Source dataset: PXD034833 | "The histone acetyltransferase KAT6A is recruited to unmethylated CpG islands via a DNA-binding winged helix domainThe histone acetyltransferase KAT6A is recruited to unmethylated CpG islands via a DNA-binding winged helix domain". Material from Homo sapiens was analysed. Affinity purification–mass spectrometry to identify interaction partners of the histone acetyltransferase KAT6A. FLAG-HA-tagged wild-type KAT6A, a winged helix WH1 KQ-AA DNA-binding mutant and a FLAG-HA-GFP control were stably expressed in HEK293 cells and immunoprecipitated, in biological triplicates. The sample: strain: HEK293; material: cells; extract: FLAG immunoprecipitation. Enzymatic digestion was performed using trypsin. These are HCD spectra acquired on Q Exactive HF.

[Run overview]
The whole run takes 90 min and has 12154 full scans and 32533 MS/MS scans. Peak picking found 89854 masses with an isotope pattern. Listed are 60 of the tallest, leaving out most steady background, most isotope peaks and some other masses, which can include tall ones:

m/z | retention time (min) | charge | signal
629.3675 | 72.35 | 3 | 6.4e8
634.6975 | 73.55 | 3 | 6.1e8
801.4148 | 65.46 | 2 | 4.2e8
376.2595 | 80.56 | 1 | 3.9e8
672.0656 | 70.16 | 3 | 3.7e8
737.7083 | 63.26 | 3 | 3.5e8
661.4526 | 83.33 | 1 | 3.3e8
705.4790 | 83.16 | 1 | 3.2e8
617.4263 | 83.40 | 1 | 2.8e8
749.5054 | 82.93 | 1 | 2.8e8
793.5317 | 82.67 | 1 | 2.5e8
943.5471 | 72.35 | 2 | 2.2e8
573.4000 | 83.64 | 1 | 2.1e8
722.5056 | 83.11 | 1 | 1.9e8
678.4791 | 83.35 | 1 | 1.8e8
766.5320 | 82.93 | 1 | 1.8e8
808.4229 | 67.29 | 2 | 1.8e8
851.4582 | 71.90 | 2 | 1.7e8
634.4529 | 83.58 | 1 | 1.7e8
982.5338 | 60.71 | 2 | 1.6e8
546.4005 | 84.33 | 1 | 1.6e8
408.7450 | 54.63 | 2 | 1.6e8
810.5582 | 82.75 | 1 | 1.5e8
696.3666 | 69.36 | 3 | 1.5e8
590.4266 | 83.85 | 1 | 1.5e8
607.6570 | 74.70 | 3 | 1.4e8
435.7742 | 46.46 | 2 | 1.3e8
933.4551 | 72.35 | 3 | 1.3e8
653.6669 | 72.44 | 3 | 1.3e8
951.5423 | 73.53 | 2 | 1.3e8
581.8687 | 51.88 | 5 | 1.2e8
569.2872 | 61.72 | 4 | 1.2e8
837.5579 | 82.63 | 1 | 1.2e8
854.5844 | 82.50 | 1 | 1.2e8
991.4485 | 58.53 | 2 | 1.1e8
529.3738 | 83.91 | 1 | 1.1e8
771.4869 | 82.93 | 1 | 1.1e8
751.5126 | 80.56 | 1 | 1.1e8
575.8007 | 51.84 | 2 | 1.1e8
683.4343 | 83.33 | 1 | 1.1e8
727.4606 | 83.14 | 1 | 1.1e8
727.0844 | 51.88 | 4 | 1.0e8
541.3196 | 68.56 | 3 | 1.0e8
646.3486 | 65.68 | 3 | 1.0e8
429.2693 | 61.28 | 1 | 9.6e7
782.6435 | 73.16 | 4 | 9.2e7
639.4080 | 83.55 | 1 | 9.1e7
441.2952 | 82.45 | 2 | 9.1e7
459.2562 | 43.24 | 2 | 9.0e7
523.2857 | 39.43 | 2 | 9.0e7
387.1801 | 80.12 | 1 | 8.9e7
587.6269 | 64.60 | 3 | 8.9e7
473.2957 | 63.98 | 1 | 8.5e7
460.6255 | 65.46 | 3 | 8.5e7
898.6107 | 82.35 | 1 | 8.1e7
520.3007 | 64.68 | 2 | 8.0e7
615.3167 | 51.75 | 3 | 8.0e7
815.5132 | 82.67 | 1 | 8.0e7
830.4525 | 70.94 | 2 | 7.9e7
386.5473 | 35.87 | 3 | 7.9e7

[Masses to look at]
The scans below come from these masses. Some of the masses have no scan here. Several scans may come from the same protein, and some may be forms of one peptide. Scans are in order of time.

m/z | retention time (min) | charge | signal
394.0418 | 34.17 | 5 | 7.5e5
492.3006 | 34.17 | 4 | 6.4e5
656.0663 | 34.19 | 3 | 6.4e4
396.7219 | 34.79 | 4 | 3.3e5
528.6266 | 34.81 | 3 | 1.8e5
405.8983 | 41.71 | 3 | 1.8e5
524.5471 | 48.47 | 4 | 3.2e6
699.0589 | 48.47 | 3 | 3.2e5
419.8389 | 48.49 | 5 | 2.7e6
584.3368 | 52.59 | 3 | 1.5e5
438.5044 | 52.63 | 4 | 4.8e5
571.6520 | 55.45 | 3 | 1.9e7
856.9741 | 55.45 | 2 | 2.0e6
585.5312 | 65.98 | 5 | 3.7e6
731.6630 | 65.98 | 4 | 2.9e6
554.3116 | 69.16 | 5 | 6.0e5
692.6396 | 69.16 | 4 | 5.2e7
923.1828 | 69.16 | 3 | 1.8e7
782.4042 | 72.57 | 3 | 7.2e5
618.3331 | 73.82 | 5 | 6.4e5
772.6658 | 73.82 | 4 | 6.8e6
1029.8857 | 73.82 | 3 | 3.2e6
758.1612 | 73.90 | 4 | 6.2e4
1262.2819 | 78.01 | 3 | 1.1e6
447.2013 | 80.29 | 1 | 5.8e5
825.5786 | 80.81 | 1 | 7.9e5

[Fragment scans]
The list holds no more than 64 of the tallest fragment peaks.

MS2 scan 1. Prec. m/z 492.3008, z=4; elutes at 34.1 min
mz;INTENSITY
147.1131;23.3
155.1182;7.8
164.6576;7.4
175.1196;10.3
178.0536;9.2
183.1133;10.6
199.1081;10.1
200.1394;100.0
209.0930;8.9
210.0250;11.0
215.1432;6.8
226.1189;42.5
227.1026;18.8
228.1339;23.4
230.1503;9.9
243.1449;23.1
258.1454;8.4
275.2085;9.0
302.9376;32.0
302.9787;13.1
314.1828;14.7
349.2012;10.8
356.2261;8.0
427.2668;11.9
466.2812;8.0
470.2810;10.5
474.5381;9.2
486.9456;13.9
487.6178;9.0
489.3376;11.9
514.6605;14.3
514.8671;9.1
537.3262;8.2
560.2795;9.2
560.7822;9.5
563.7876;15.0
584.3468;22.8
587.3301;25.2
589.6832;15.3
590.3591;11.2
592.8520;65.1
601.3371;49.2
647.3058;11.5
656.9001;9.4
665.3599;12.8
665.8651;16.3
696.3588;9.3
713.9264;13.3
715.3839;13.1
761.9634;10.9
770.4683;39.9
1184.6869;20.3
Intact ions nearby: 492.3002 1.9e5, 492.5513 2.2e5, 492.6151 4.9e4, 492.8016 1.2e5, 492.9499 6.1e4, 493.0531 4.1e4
Fragment annotation: 147.1131 y1, 275.2085 y2, 489.3376 y4, 1184.6869 y10, 592.8520 y10²⁺, 656.9001 y11²⁺, 713.9264 y12²⁺, 770.4683 y13²⁺, 589.6832 y15³⁺, 474.5381 y16⁴⁺, 200.1394 b2, 314.1828 b3, 427.2668 b4, 584.3468 y10-NH3²⁺, 761.9634 y13-NH3²⁺, 183.1133 b2-NH3, 199.1081 int PE-CO, 209.0930 int PE-H2O, 227.1026 int PE, 228.1339 int NI, 230.1503 int TK, 243.1449 int KN
Match: AKNILNKPEVNQKLTKK (confidence 0.99)
Source protein: Kinesin-like protein KIF11 (KIF11, P52732)

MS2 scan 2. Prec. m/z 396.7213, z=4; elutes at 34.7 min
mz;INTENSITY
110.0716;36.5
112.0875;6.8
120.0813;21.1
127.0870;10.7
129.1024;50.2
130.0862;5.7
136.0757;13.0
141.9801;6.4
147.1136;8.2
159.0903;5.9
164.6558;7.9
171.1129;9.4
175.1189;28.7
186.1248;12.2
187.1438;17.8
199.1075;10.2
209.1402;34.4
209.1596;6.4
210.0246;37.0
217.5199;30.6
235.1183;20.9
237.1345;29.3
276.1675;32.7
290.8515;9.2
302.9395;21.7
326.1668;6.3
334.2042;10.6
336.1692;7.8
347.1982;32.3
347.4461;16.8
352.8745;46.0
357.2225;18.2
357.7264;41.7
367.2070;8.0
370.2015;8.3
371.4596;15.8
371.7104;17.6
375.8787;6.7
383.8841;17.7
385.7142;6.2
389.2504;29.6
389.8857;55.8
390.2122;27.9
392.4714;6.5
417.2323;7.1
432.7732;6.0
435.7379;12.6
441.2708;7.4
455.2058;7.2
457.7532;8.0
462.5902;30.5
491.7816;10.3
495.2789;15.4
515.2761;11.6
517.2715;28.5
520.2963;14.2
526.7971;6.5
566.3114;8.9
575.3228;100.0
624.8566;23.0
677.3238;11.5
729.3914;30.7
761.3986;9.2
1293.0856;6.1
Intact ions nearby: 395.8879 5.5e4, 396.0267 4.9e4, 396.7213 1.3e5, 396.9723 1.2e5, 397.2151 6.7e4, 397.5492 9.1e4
Fragment annotation: 175.1189 y1, 276.1675 y2, 389.2504 y3, 526.7971 y8²⁺, 575.3228 y9²⁺, 383.8841 y9³⁺, 624.8566 y10²⁺, 462.5902 y11³⁺, 347.1982 y11⁴⁺, 371.4596 y12⁴⁺, 199.1075 b2, 336.1692 b3, 186.1248 y3-H2O²⁺, 566.3114 y9-H2O²⁺, 171.1129 a2, 761.3986 int PYRESK, 110.0716 immonium H, 112.0875 immonium R-NH3, 136.0757 immonium Y, 347.4461 y11⁴⁺ iso1, 371.7104 y12⁴⁺ iso1
Match: TPHVPYRESKLTR (confidence 0.99)
Source protein: Kinesin-like protein KIF11 (KIF11, P52732)

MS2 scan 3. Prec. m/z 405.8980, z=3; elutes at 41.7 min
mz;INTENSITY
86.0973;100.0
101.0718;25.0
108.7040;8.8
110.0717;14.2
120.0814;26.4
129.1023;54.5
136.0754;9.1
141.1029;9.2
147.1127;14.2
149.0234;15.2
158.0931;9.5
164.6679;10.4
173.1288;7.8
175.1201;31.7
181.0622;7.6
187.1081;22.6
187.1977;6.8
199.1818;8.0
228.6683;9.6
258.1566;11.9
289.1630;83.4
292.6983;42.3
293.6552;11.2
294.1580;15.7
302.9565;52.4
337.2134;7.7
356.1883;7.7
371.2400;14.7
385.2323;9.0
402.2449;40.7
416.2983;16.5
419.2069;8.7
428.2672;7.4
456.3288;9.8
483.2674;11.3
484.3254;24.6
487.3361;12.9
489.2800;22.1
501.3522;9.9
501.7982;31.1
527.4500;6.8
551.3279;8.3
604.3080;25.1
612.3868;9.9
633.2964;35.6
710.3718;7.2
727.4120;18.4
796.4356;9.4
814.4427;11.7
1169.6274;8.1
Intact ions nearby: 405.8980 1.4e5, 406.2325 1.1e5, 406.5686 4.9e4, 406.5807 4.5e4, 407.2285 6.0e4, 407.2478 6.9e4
Fragment annotation: 175.1201 y1, 289.1630 y3, 402.2449 y4, 489.2800 y5, 604.3080 y6, 258.1566 b2, 371.2400 b3, 484.3254 b4, 612.3868 b5, 727.4120 b6, 814.4427 b7, 158.0931 y1-NH3, 293.6552 y6-H2O²⁺, 796.4356 b7-H2O, 456.3288 a4, 86.0973 immonium L/I, 101.0718 immonium Q
Match: TRILQDSLGGR (confidence 0.99)
Source protein: Kinesin-like protein KIF11 (KIF11, P52732)

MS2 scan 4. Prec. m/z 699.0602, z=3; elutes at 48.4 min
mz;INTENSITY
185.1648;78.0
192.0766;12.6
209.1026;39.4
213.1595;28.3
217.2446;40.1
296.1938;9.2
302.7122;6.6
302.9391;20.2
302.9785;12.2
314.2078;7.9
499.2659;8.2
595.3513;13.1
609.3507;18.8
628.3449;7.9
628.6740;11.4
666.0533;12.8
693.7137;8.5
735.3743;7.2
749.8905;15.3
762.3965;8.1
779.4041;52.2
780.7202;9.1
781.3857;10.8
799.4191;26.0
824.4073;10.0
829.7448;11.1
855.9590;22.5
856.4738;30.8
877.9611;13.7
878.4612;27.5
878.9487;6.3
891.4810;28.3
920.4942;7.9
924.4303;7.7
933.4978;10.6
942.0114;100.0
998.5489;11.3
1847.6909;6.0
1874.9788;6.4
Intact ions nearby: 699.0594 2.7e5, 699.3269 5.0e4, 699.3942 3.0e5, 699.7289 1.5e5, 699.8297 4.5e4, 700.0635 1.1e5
Fragment annotation: 779.4041 y6, 878.4612 y7, 749.8905 y12²⁺, 799.4191 y13²⁺, 855.9590 y14²⁺, 891.4810 y15²⁺, 942.0114 y16²⁺, 628.3449 y16³⁺, 998.5489 y17²⁺, 213.1595 b2, 314.2078 b3, 609.3507 b11²⁺, 499.2659 y8-H2O²⁺, 933.4978 y16-NH3²⁺, 296.1938 b3-H2O, 185.1648 a2, 628.6740 y16³⁺ iso1
Match: VITALVERTPHVPYRESK (confidence 0.90)
Source protein: Kinesin-like protein KIF11 (KIF11, P52732)

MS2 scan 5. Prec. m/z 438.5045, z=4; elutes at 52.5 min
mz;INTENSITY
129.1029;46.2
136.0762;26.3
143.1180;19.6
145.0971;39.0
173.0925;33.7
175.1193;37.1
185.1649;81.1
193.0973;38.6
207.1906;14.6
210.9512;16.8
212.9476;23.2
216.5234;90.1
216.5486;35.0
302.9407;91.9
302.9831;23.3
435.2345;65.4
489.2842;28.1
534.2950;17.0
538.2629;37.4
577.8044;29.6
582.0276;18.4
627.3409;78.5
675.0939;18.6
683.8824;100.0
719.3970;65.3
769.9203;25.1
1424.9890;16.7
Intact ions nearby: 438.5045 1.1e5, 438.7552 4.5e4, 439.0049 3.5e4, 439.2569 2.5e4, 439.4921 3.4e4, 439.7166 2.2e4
Relative to scan 4, this peptide measures about 344.17 Da lighter. Moved by the same mass, divided by the ion's charge: that scan's y6 to 435.2345 (y3 here), y7 to 534.2950 (y4 here), y12²⁺ to 577.8044 (y9²⁺ here), y13²⁺ to 627.3409 (y10²⁺ here), y14²⁺ to 683.8824 (y11²⁺ here).
Fragment annotation: 175.1193 y1, 435.2345 y3, 534.2950 y4, 577.8044 y9²⁺, 627.3409 y10²⁺, 683.8824 y11²⁺, 719.3970 y12²⁺, 769.9203 y13²⁺, 185.1649 a2, 145.0971 int TA-CO, 173.0925 int TA, 136.0762 immonium Y
Match: VITALVERTPHVPYR (confidence 0.99)
Source protein: Kinesin-like protein KIF11 (KIF11, P52732)

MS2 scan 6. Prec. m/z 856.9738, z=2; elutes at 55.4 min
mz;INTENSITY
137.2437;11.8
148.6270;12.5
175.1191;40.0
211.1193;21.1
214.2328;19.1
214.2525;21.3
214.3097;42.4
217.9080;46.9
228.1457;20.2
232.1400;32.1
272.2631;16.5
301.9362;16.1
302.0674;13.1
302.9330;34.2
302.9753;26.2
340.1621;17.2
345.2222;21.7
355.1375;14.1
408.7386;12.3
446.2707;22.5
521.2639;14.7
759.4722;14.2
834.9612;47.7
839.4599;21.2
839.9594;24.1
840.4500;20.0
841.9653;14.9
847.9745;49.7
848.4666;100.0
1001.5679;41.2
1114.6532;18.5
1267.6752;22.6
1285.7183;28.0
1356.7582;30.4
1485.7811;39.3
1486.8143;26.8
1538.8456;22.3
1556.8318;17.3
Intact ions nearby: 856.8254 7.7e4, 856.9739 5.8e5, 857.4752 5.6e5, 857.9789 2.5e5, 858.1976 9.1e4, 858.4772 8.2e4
Fragment annotation: 175.1191 y1, 232.1400 y2, 345.2222 y3, 446.2707 y4, 759.4722 y7, 1001.5679 y9, 1114.6532 y10, 1285.7183 y12, 1356.7582 y13, 1485.7811 y14, 228.1457 b2, 521.2639 b10²⁺, 1267.6752 b12, 1538.8456 b15, 211.1193 b2-NH3, 340.1621 b3-NH3, 847.9745 precursor-H2O²⁺, 848.4666 precursor-NH3²⁺
Match: AREAGNINQSLLTLGR (confidence 0.99)
Source protein: Kinesin-like protein KIF11 (KIF11, P52732)

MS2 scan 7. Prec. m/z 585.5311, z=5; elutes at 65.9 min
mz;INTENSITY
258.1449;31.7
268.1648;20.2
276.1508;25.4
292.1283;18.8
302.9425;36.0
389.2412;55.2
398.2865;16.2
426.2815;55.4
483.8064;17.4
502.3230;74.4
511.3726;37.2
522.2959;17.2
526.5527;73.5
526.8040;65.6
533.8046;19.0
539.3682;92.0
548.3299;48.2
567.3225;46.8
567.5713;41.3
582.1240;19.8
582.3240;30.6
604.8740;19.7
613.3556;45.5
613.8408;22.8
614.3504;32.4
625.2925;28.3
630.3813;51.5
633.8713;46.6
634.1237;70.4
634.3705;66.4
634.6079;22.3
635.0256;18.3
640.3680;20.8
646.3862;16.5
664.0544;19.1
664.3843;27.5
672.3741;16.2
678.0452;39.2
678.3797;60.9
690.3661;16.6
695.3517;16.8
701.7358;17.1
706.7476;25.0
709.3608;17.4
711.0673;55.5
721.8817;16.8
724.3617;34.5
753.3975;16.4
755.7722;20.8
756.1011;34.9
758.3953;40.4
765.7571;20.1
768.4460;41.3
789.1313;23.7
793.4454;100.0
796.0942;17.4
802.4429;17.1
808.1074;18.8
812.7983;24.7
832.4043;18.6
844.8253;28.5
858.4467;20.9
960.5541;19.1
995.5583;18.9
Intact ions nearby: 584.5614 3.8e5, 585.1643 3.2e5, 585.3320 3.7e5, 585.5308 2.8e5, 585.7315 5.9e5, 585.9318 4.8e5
Fragment annotation: 276.1508 y2, 389.2412 y3, 502.3230 y4, 630.3813 y5, 793.4454 y6, 758.3953 y12²⁺, 858.4467 y14²⁺, 426.2815 b4, 539.3682 b5, 483.8064 b9²⁺, 548.3299 b10²⁺, 604.8740 b11²⁺, 635.0256 b17³⁺, 678.0452 b18³⁺, 711.0673 b19³⁺, 808.1074 b21³⁺, 258.1449 y2-H2O, 613.3556 y5-NH3, 646.3862 b12-H2O²⁺, 398.2865 a4, 511.3726 a5, 582.1240 precursor-NH3⁵⁺, 582.3240 precursor-NH3⁵⁺ iso1, 678.3797 b18³⁺ iso1
Match: RGVIIKGLEEITVHNKDEVYQILEK (confidence 0.99)
Source protein: Kinesin-like protein KIF11 (KIF11, P52732)

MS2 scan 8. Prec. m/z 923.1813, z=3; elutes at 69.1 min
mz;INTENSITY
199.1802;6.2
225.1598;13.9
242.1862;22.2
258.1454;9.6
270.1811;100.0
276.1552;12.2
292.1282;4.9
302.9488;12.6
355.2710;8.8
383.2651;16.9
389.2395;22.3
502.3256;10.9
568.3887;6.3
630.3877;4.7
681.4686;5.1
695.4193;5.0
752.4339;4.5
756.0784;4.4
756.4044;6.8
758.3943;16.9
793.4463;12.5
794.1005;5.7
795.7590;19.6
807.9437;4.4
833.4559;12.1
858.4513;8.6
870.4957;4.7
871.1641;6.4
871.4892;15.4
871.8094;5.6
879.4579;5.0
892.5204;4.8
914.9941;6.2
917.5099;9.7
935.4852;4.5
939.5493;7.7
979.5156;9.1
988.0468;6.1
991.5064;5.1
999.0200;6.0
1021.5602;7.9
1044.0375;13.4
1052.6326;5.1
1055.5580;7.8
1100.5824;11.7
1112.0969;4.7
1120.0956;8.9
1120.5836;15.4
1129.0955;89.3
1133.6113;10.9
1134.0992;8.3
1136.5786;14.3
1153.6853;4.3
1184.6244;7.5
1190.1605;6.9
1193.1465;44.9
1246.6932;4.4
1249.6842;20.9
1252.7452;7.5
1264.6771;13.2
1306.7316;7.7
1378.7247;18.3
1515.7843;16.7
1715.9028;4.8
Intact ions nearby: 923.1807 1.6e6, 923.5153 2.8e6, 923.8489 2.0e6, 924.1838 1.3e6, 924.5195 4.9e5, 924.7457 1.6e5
Relative to scan 7, the neutral mass is about 156.10 Da lighter. Shared peaks include scan 7's y2, y3, y4, y5, y6, y12²⁺ and y14²⁺. Shifted by that mass: that scan's b4 to 270.1811 (b3 here), b5 to 383.2651 (b4 here).
Fragment annotation: 276.1552 y2, 389.2395 y3, 502.3256 y4, 630.3877 y5, 793.4463 y6, 892.5204 y7, 1021.5602 y8, 1136.5786 y9, 1264.6771 y10, 1378.7247 y11, 1515.7843 y12, 758.3943 y12²⁺, 1715.9028 y14, 858.4513 y14²⁺, 914.9941 y15²⁺, 979.5156 y16²⁺, 1044.0375 y17²⁺, 1100.5824 y18²⁺, 1129.0955 y19²⁺, 1193.1465 y20²⁺, 1249.6842 y21²⁺, 833.4559 y21³⁺, 270.1811 b3, 383.2651 b4, 568.3887 b6, 681.4686 b7, 939.5493 b9, 1052.6326 b10, 1153.6853 b11, 1252.7452 b12, 695.4193 b13²⁺, 752.4339 b14²⁺, 988.0468 b18²⁺, 1133.6113 b20²⁺, 1190.1605 b21²⁺, 1246.6932 b22²⁺, 258.1454 y2-H2O, 1120.0956 y19-H2O²⁺, 1120.5836 y19-NH3²⁺, 1184.6244 y20-NH3²⁺, 242.1862 a3, 355.2710 a4, 917.5099 precursor-NH3³⁺, 292.1282 int YQ
Match: GVIIKGLEEITVHNKDEVYQILEK (confidence 0.99)
Source protein: Kinesin-like protein KIF11 (KIF11, P52732)

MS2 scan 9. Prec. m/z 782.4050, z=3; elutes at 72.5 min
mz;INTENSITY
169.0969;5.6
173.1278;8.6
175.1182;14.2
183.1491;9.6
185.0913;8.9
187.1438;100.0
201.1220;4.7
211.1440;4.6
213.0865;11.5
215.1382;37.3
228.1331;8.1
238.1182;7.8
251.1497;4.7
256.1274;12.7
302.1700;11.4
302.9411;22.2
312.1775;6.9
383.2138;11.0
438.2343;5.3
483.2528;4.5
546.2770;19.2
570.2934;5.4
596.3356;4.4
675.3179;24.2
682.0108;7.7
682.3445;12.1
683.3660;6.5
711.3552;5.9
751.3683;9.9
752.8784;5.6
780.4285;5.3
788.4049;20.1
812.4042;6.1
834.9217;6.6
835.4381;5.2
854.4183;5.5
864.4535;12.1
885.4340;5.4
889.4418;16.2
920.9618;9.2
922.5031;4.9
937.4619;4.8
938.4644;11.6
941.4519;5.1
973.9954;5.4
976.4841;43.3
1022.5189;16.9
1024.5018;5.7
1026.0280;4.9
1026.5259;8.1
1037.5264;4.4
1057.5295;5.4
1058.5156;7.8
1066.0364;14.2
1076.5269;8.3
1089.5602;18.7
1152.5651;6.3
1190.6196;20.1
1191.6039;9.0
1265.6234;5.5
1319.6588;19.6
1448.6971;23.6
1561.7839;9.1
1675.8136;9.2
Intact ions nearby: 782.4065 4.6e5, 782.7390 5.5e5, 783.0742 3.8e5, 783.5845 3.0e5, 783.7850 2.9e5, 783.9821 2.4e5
Fragment annotation: 175.1182 y1, 312.1775 y2, 383.2138 y3, 546.2770 y4, 675.3179 y5, 788.4049 y6, 889.4418 y7, 976.4841 y8, 1089.5602 y9, 1190.6196 y10, 1319.6588 y11, 1448.6971 y12, 1561.7839 y13, 1675.8136 y14, 938.4644 y16²⁺, 973.9954 y17²⁺, 1022.5189 y18²⁺, 682.0108 y18³⁺, 1066.0364 y19²⁺, 215.1382 b2, 302.1700 b3, 1057.5295 y19-NH3²⁺, 187.1438 a2, 169.0969 int PA, 173.1278 int IS-CO, 185.0913 int SP, 201.1220 int IS, 228.1331 int LN, 238.1182 int SPA-H2O, 256.1274 int SPA, 483.2528 int PASLN, 596.3356 int PASLNL, 682.3445 y18³⁺ iso1
Match: TISPASLNLEETLSTLEYAHR (confidence 0.99)
Source protein: Kinesin-like protein KIF11 (KIF11, P52732)

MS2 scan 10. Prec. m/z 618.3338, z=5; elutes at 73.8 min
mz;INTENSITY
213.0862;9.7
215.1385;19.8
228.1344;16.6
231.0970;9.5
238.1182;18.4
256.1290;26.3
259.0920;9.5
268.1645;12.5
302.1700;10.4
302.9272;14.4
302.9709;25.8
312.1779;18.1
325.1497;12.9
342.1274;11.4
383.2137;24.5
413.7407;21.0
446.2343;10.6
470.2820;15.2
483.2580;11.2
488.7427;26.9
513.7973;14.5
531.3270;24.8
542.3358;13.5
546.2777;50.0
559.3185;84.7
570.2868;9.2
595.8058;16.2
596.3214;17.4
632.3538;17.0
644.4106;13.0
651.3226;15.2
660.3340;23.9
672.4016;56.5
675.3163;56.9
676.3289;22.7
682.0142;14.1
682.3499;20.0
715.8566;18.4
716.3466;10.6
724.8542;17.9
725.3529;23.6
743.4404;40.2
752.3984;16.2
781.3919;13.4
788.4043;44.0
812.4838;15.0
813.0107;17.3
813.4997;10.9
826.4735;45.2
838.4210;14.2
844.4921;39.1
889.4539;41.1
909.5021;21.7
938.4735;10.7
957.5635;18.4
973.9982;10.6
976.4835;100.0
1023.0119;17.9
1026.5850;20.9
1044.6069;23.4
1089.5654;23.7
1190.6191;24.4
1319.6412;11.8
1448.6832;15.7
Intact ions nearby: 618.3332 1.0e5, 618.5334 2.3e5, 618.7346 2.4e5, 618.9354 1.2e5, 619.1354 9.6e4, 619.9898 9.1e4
Compared with scan 9, this peptide measures about 742.44 Da heavier. The peaks in common include scan 9's y8, y9, y10, y11, y12, y16²⁺, y17²⁺ and y18³⁺. Moved by the same mass: scan 9's b2 to 957.5635 (b9 here), b3 to 1044.6069 (b10 here).
Fragment annotation: 312.1779 y2, 383.2137 y3, 546.2777 y4, 675.3163 y5, 788.4043 y6, 889.4539 y7, 976.4835 y8, 488.7427 y8²⁺, 1089.5654 y9, 1190.6191 y10, 595.8058 y10²⁺, 1319.6412 y11, 660.3340 y11²⁺, 1448.6832 y12, 724.8542 y12²⁺, 781.3919 y13²⁺, 838.4210 y14²⁺, 938.4735 y16²⁺, 973.9982 y17²⁺, 682.0142 y18³⁺, 446.2343 b4, 559.3185 b5, 672.4016 b6, 743.4404 b7, 844.4921 b8, 957.5635 b9, 1044.6069 b10, 651.3226 y11-H2O²⁺, 715.8566 y12-H2O²⁺, 716.3466 y12-NH3²⁺, 826.4735 b8-H2O, 413.7407 b8-H2O²⁺, 470.2820 b9-H2O²⁺, 1026.5850 b10-H2O, 513.7973 b10-H2O²⁺, 531.3270 a5, 644.4106 a6, 213.0862 int ET-H2O, 215.1385 int TI, 228.1344 int LN, 231.0970 int ET, 238.1182 int SPA-H2O, 256.1290 int SPA, 259.0920 int EE, 302.1700 int TSI, 483.2580 int PASLN, 682.3499 y18³⁺ iso1, 725.3529 y12²⁺ iso1
Match: TRTSIIATISPASLNLEETLSTLEYAHR (confidence 0.99)
Source protein: Kinesin-like protein KIF11 (KIF11, P52732)

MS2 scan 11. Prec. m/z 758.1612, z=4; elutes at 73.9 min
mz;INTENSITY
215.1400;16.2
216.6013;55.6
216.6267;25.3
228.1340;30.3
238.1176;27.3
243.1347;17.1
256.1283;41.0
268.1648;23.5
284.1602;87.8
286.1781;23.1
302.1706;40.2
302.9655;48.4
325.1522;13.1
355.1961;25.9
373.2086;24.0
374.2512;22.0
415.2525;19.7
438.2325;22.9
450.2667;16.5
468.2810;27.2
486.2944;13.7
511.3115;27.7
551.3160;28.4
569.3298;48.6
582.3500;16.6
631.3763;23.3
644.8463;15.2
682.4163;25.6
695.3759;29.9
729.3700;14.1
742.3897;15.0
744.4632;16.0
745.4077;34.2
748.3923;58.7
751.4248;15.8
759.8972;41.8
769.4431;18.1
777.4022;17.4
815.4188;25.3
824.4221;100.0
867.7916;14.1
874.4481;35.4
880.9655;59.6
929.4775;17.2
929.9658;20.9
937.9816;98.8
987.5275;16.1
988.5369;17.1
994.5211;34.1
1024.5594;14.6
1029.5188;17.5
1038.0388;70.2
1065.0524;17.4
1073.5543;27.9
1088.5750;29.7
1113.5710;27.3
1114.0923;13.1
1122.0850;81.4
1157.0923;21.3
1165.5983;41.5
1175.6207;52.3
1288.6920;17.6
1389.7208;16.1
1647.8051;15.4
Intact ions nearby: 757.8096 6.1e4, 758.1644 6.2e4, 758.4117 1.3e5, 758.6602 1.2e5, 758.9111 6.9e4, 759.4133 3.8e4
Fragment annotation: 374.2512 y3, 511.3115 y4, 582.3500 y5, 745.4077 y6, 373.2086 y6²⁺, 874.4481 y7, 987.5275 y8, 1088.5750 y9, 1175.6207 y10, 1288.6920 y11, 644.8463 y11²⁺, 1389.7208 y12, 695.3759 y12²⁺, 759.8972 y13²⁺, 1647.8051 y14, 824.4221 y14²⁺, 880.9655 y15²⁺, 937.9816 y16²⁺, 994.5211 y17²⁺, 1038.0388 y18²⁺, 1073.5543 y19²⁺, 1122.0850 y20²⁺, 748.3923 y20³⁺, 1165.5983 y21²⁺, 777.4022 y21³⁺, 302.1706 b3, 415.2525 b4, 486.2944 b5, 815.4188 y14-H2O²⁺, 929.4775 y16-NH3²⁺, 1029.5188 y18-NH3²⁺, 1065.0524 y19-NH3²⁺, 1113.5710 y20-NH3²⁺, 1157.0923 y21-NH3²⁺, 284.1602 b3-H2O, 468.2810 b5-H2O, 569.3298 b6-H2O, 682.4163 b7-H2O, 769.4431 b8-H2O, 1024.5594 b11-H2O, 215.1400 int TI, 228.1340 int LN, 238.1176 int SPA-H2O, 243.1347 int LE, 256.1283 int SPA, 988.5369 y8 iso1
Match: TSIIATISPASLNLEETLSTLEYAHRAK (confidence 0.99)
Source protein: Kinesin-like protein KIF11 (KIF11, P52732)

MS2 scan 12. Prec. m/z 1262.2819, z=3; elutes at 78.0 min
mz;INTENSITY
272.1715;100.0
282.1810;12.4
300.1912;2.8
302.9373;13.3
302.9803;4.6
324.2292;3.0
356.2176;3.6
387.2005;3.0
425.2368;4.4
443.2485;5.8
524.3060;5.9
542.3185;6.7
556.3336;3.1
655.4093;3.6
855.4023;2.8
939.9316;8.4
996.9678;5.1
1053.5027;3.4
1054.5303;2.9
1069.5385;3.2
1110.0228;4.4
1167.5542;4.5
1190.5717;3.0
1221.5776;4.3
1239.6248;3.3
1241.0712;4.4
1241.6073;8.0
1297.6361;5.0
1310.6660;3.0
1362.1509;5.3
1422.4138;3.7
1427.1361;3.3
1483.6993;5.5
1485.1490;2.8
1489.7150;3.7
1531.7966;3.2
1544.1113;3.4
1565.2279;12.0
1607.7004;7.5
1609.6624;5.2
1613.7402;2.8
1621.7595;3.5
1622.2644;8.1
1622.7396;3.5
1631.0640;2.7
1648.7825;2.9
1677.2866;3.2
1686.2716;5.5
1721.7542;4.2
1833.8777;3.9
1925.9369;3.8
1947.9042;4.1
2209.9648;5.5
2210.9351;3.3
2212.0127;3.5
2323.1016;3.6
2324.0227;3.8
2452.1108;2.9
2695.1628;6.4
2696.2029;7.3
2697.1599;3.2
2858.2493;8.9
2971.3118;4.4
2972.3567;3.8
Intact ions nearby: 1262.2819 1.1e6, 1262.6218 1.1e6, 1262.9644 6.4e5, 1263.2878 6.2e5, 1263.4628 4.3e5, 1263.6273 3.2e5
Fragment annotation: 272.1715 y2, 387.2005 y3, 939.9316 y16²⁺, 996.9678 y17²⁺, 1053.5027 y18²⁺, 1110.0228 y19²⁺, 1167.5542 y20²⁺, 1241.0712 y21²⁺, 1297.6361 y22²⁺, 1362.1509 y23²⁺, 1483.6993 y25²⁺, 1565.2279 y26²⁺, 1621.7595 y27²⁺, 1686.2716 y28²⁺, 300.1912 b3, 542.3185 b5, 655.4093 b6, 1190.5717 b10, 1677.2866 y28-H2O²⁺, 1833.8777 y31-H2O²⁺, 282.1810 b3-H2O, 524.3060 b5-H2O, 356.2176 int LLE, 443.2485 int SLLE, 1622.2644 y27²⁺ iso1
Match: VSLLEIYNEELFDLLNPSSDVSERLQMFDDPR selected as M+1 (confidence 0.90)
Source protein: Kinesin-like protein KIF11 (KIF11, P52732)

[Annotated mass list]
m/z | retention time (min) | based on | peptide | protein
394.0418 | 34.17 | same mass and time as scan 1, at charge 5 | AKNILNKPEVNQKLTKK | KIF11
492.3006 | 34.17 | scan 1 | AKNILNKPEVNQKLTKK | KIF11
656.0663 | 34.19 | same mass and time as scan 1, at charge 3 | AKNILNKPEVNQKLTKK | KIF11
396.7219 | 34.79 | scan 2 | TPHVPYRESKLTR | KIF11
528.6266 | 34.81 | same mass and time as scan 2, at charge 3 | TPHVPYRESKLTR | KIF11
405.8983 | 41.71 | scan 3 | TRILQDSLGGR | KIF11
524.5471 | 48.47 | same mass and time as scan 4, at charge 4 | VITALVERTPHVPYRESK | KIF11
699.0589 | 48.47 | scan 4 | VITALVERTPHVPYRESK | KIF11
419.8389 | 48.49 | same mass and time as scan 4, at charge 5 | VITALVERTPHVPYRESK | KIF11
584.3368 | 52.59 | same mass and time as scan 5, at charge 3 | VITALVERTPHVPYR | KIF11
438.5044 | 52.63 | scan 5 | VITALVERTPHVPYR | KIF11
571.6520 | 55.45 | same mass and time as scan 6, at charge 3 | AREAGNINQSLLTLGR | KIF11
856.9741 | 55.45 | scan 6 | AREAGNINQSLLTLGR | KIF11
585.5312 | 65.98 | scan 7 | RGVIIKGLEEITVHNKDEVYQILEK | KIF11
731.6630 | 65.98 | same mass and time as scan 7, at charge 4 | RGVIIKGLEEITVHNKDEVYQILEK | KIF11
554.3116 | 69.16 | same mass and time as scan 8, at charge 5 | GVIIKGLEEITVHNKDEVYQILEK | KIF11
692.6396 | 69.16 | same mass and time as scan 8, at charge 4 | GVIIKGLEEITVHNKDEVYQILEK | KIF11
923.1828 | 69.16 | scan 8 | GVIIKGLEEITVHNKDEVYQILEK | KIF11
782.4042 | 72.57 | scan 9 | TISPASLNLEETLSTLEYAHR | KIF11
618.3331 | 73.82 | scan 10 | TRTSIIATISPASLNLEETLSTLEYAHR | KIF11
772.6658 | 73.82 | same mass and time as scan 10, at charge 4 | TRTSIIATISPASLNLEETLSTLEYAHR | KIF11
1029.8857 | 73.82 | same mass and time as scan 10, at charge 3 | TRTSIIATISPASLNLEETLSTLEYAHR | KIF11
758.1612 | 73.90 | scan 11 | TSIIATISPASLNLEETLSTLEYAHRAK | KIF11
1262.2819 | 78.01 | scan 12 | VSLLEIYNEELFDLLNPSSDVSERLQMFDDPR selected as M+1 | KIF11
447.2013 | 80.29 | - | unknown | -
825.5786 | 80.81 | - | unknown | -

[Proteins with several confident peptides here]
- Scans 1, 2, 3, 4, 5, 6, 7, 8, 9, 10, 11 and 12: 12 peptides of Kinesin-like protein KIF11 (KIF11, P52732). These scans cover residues 158-189, 192-216 and 282-372 of its 1056 residues.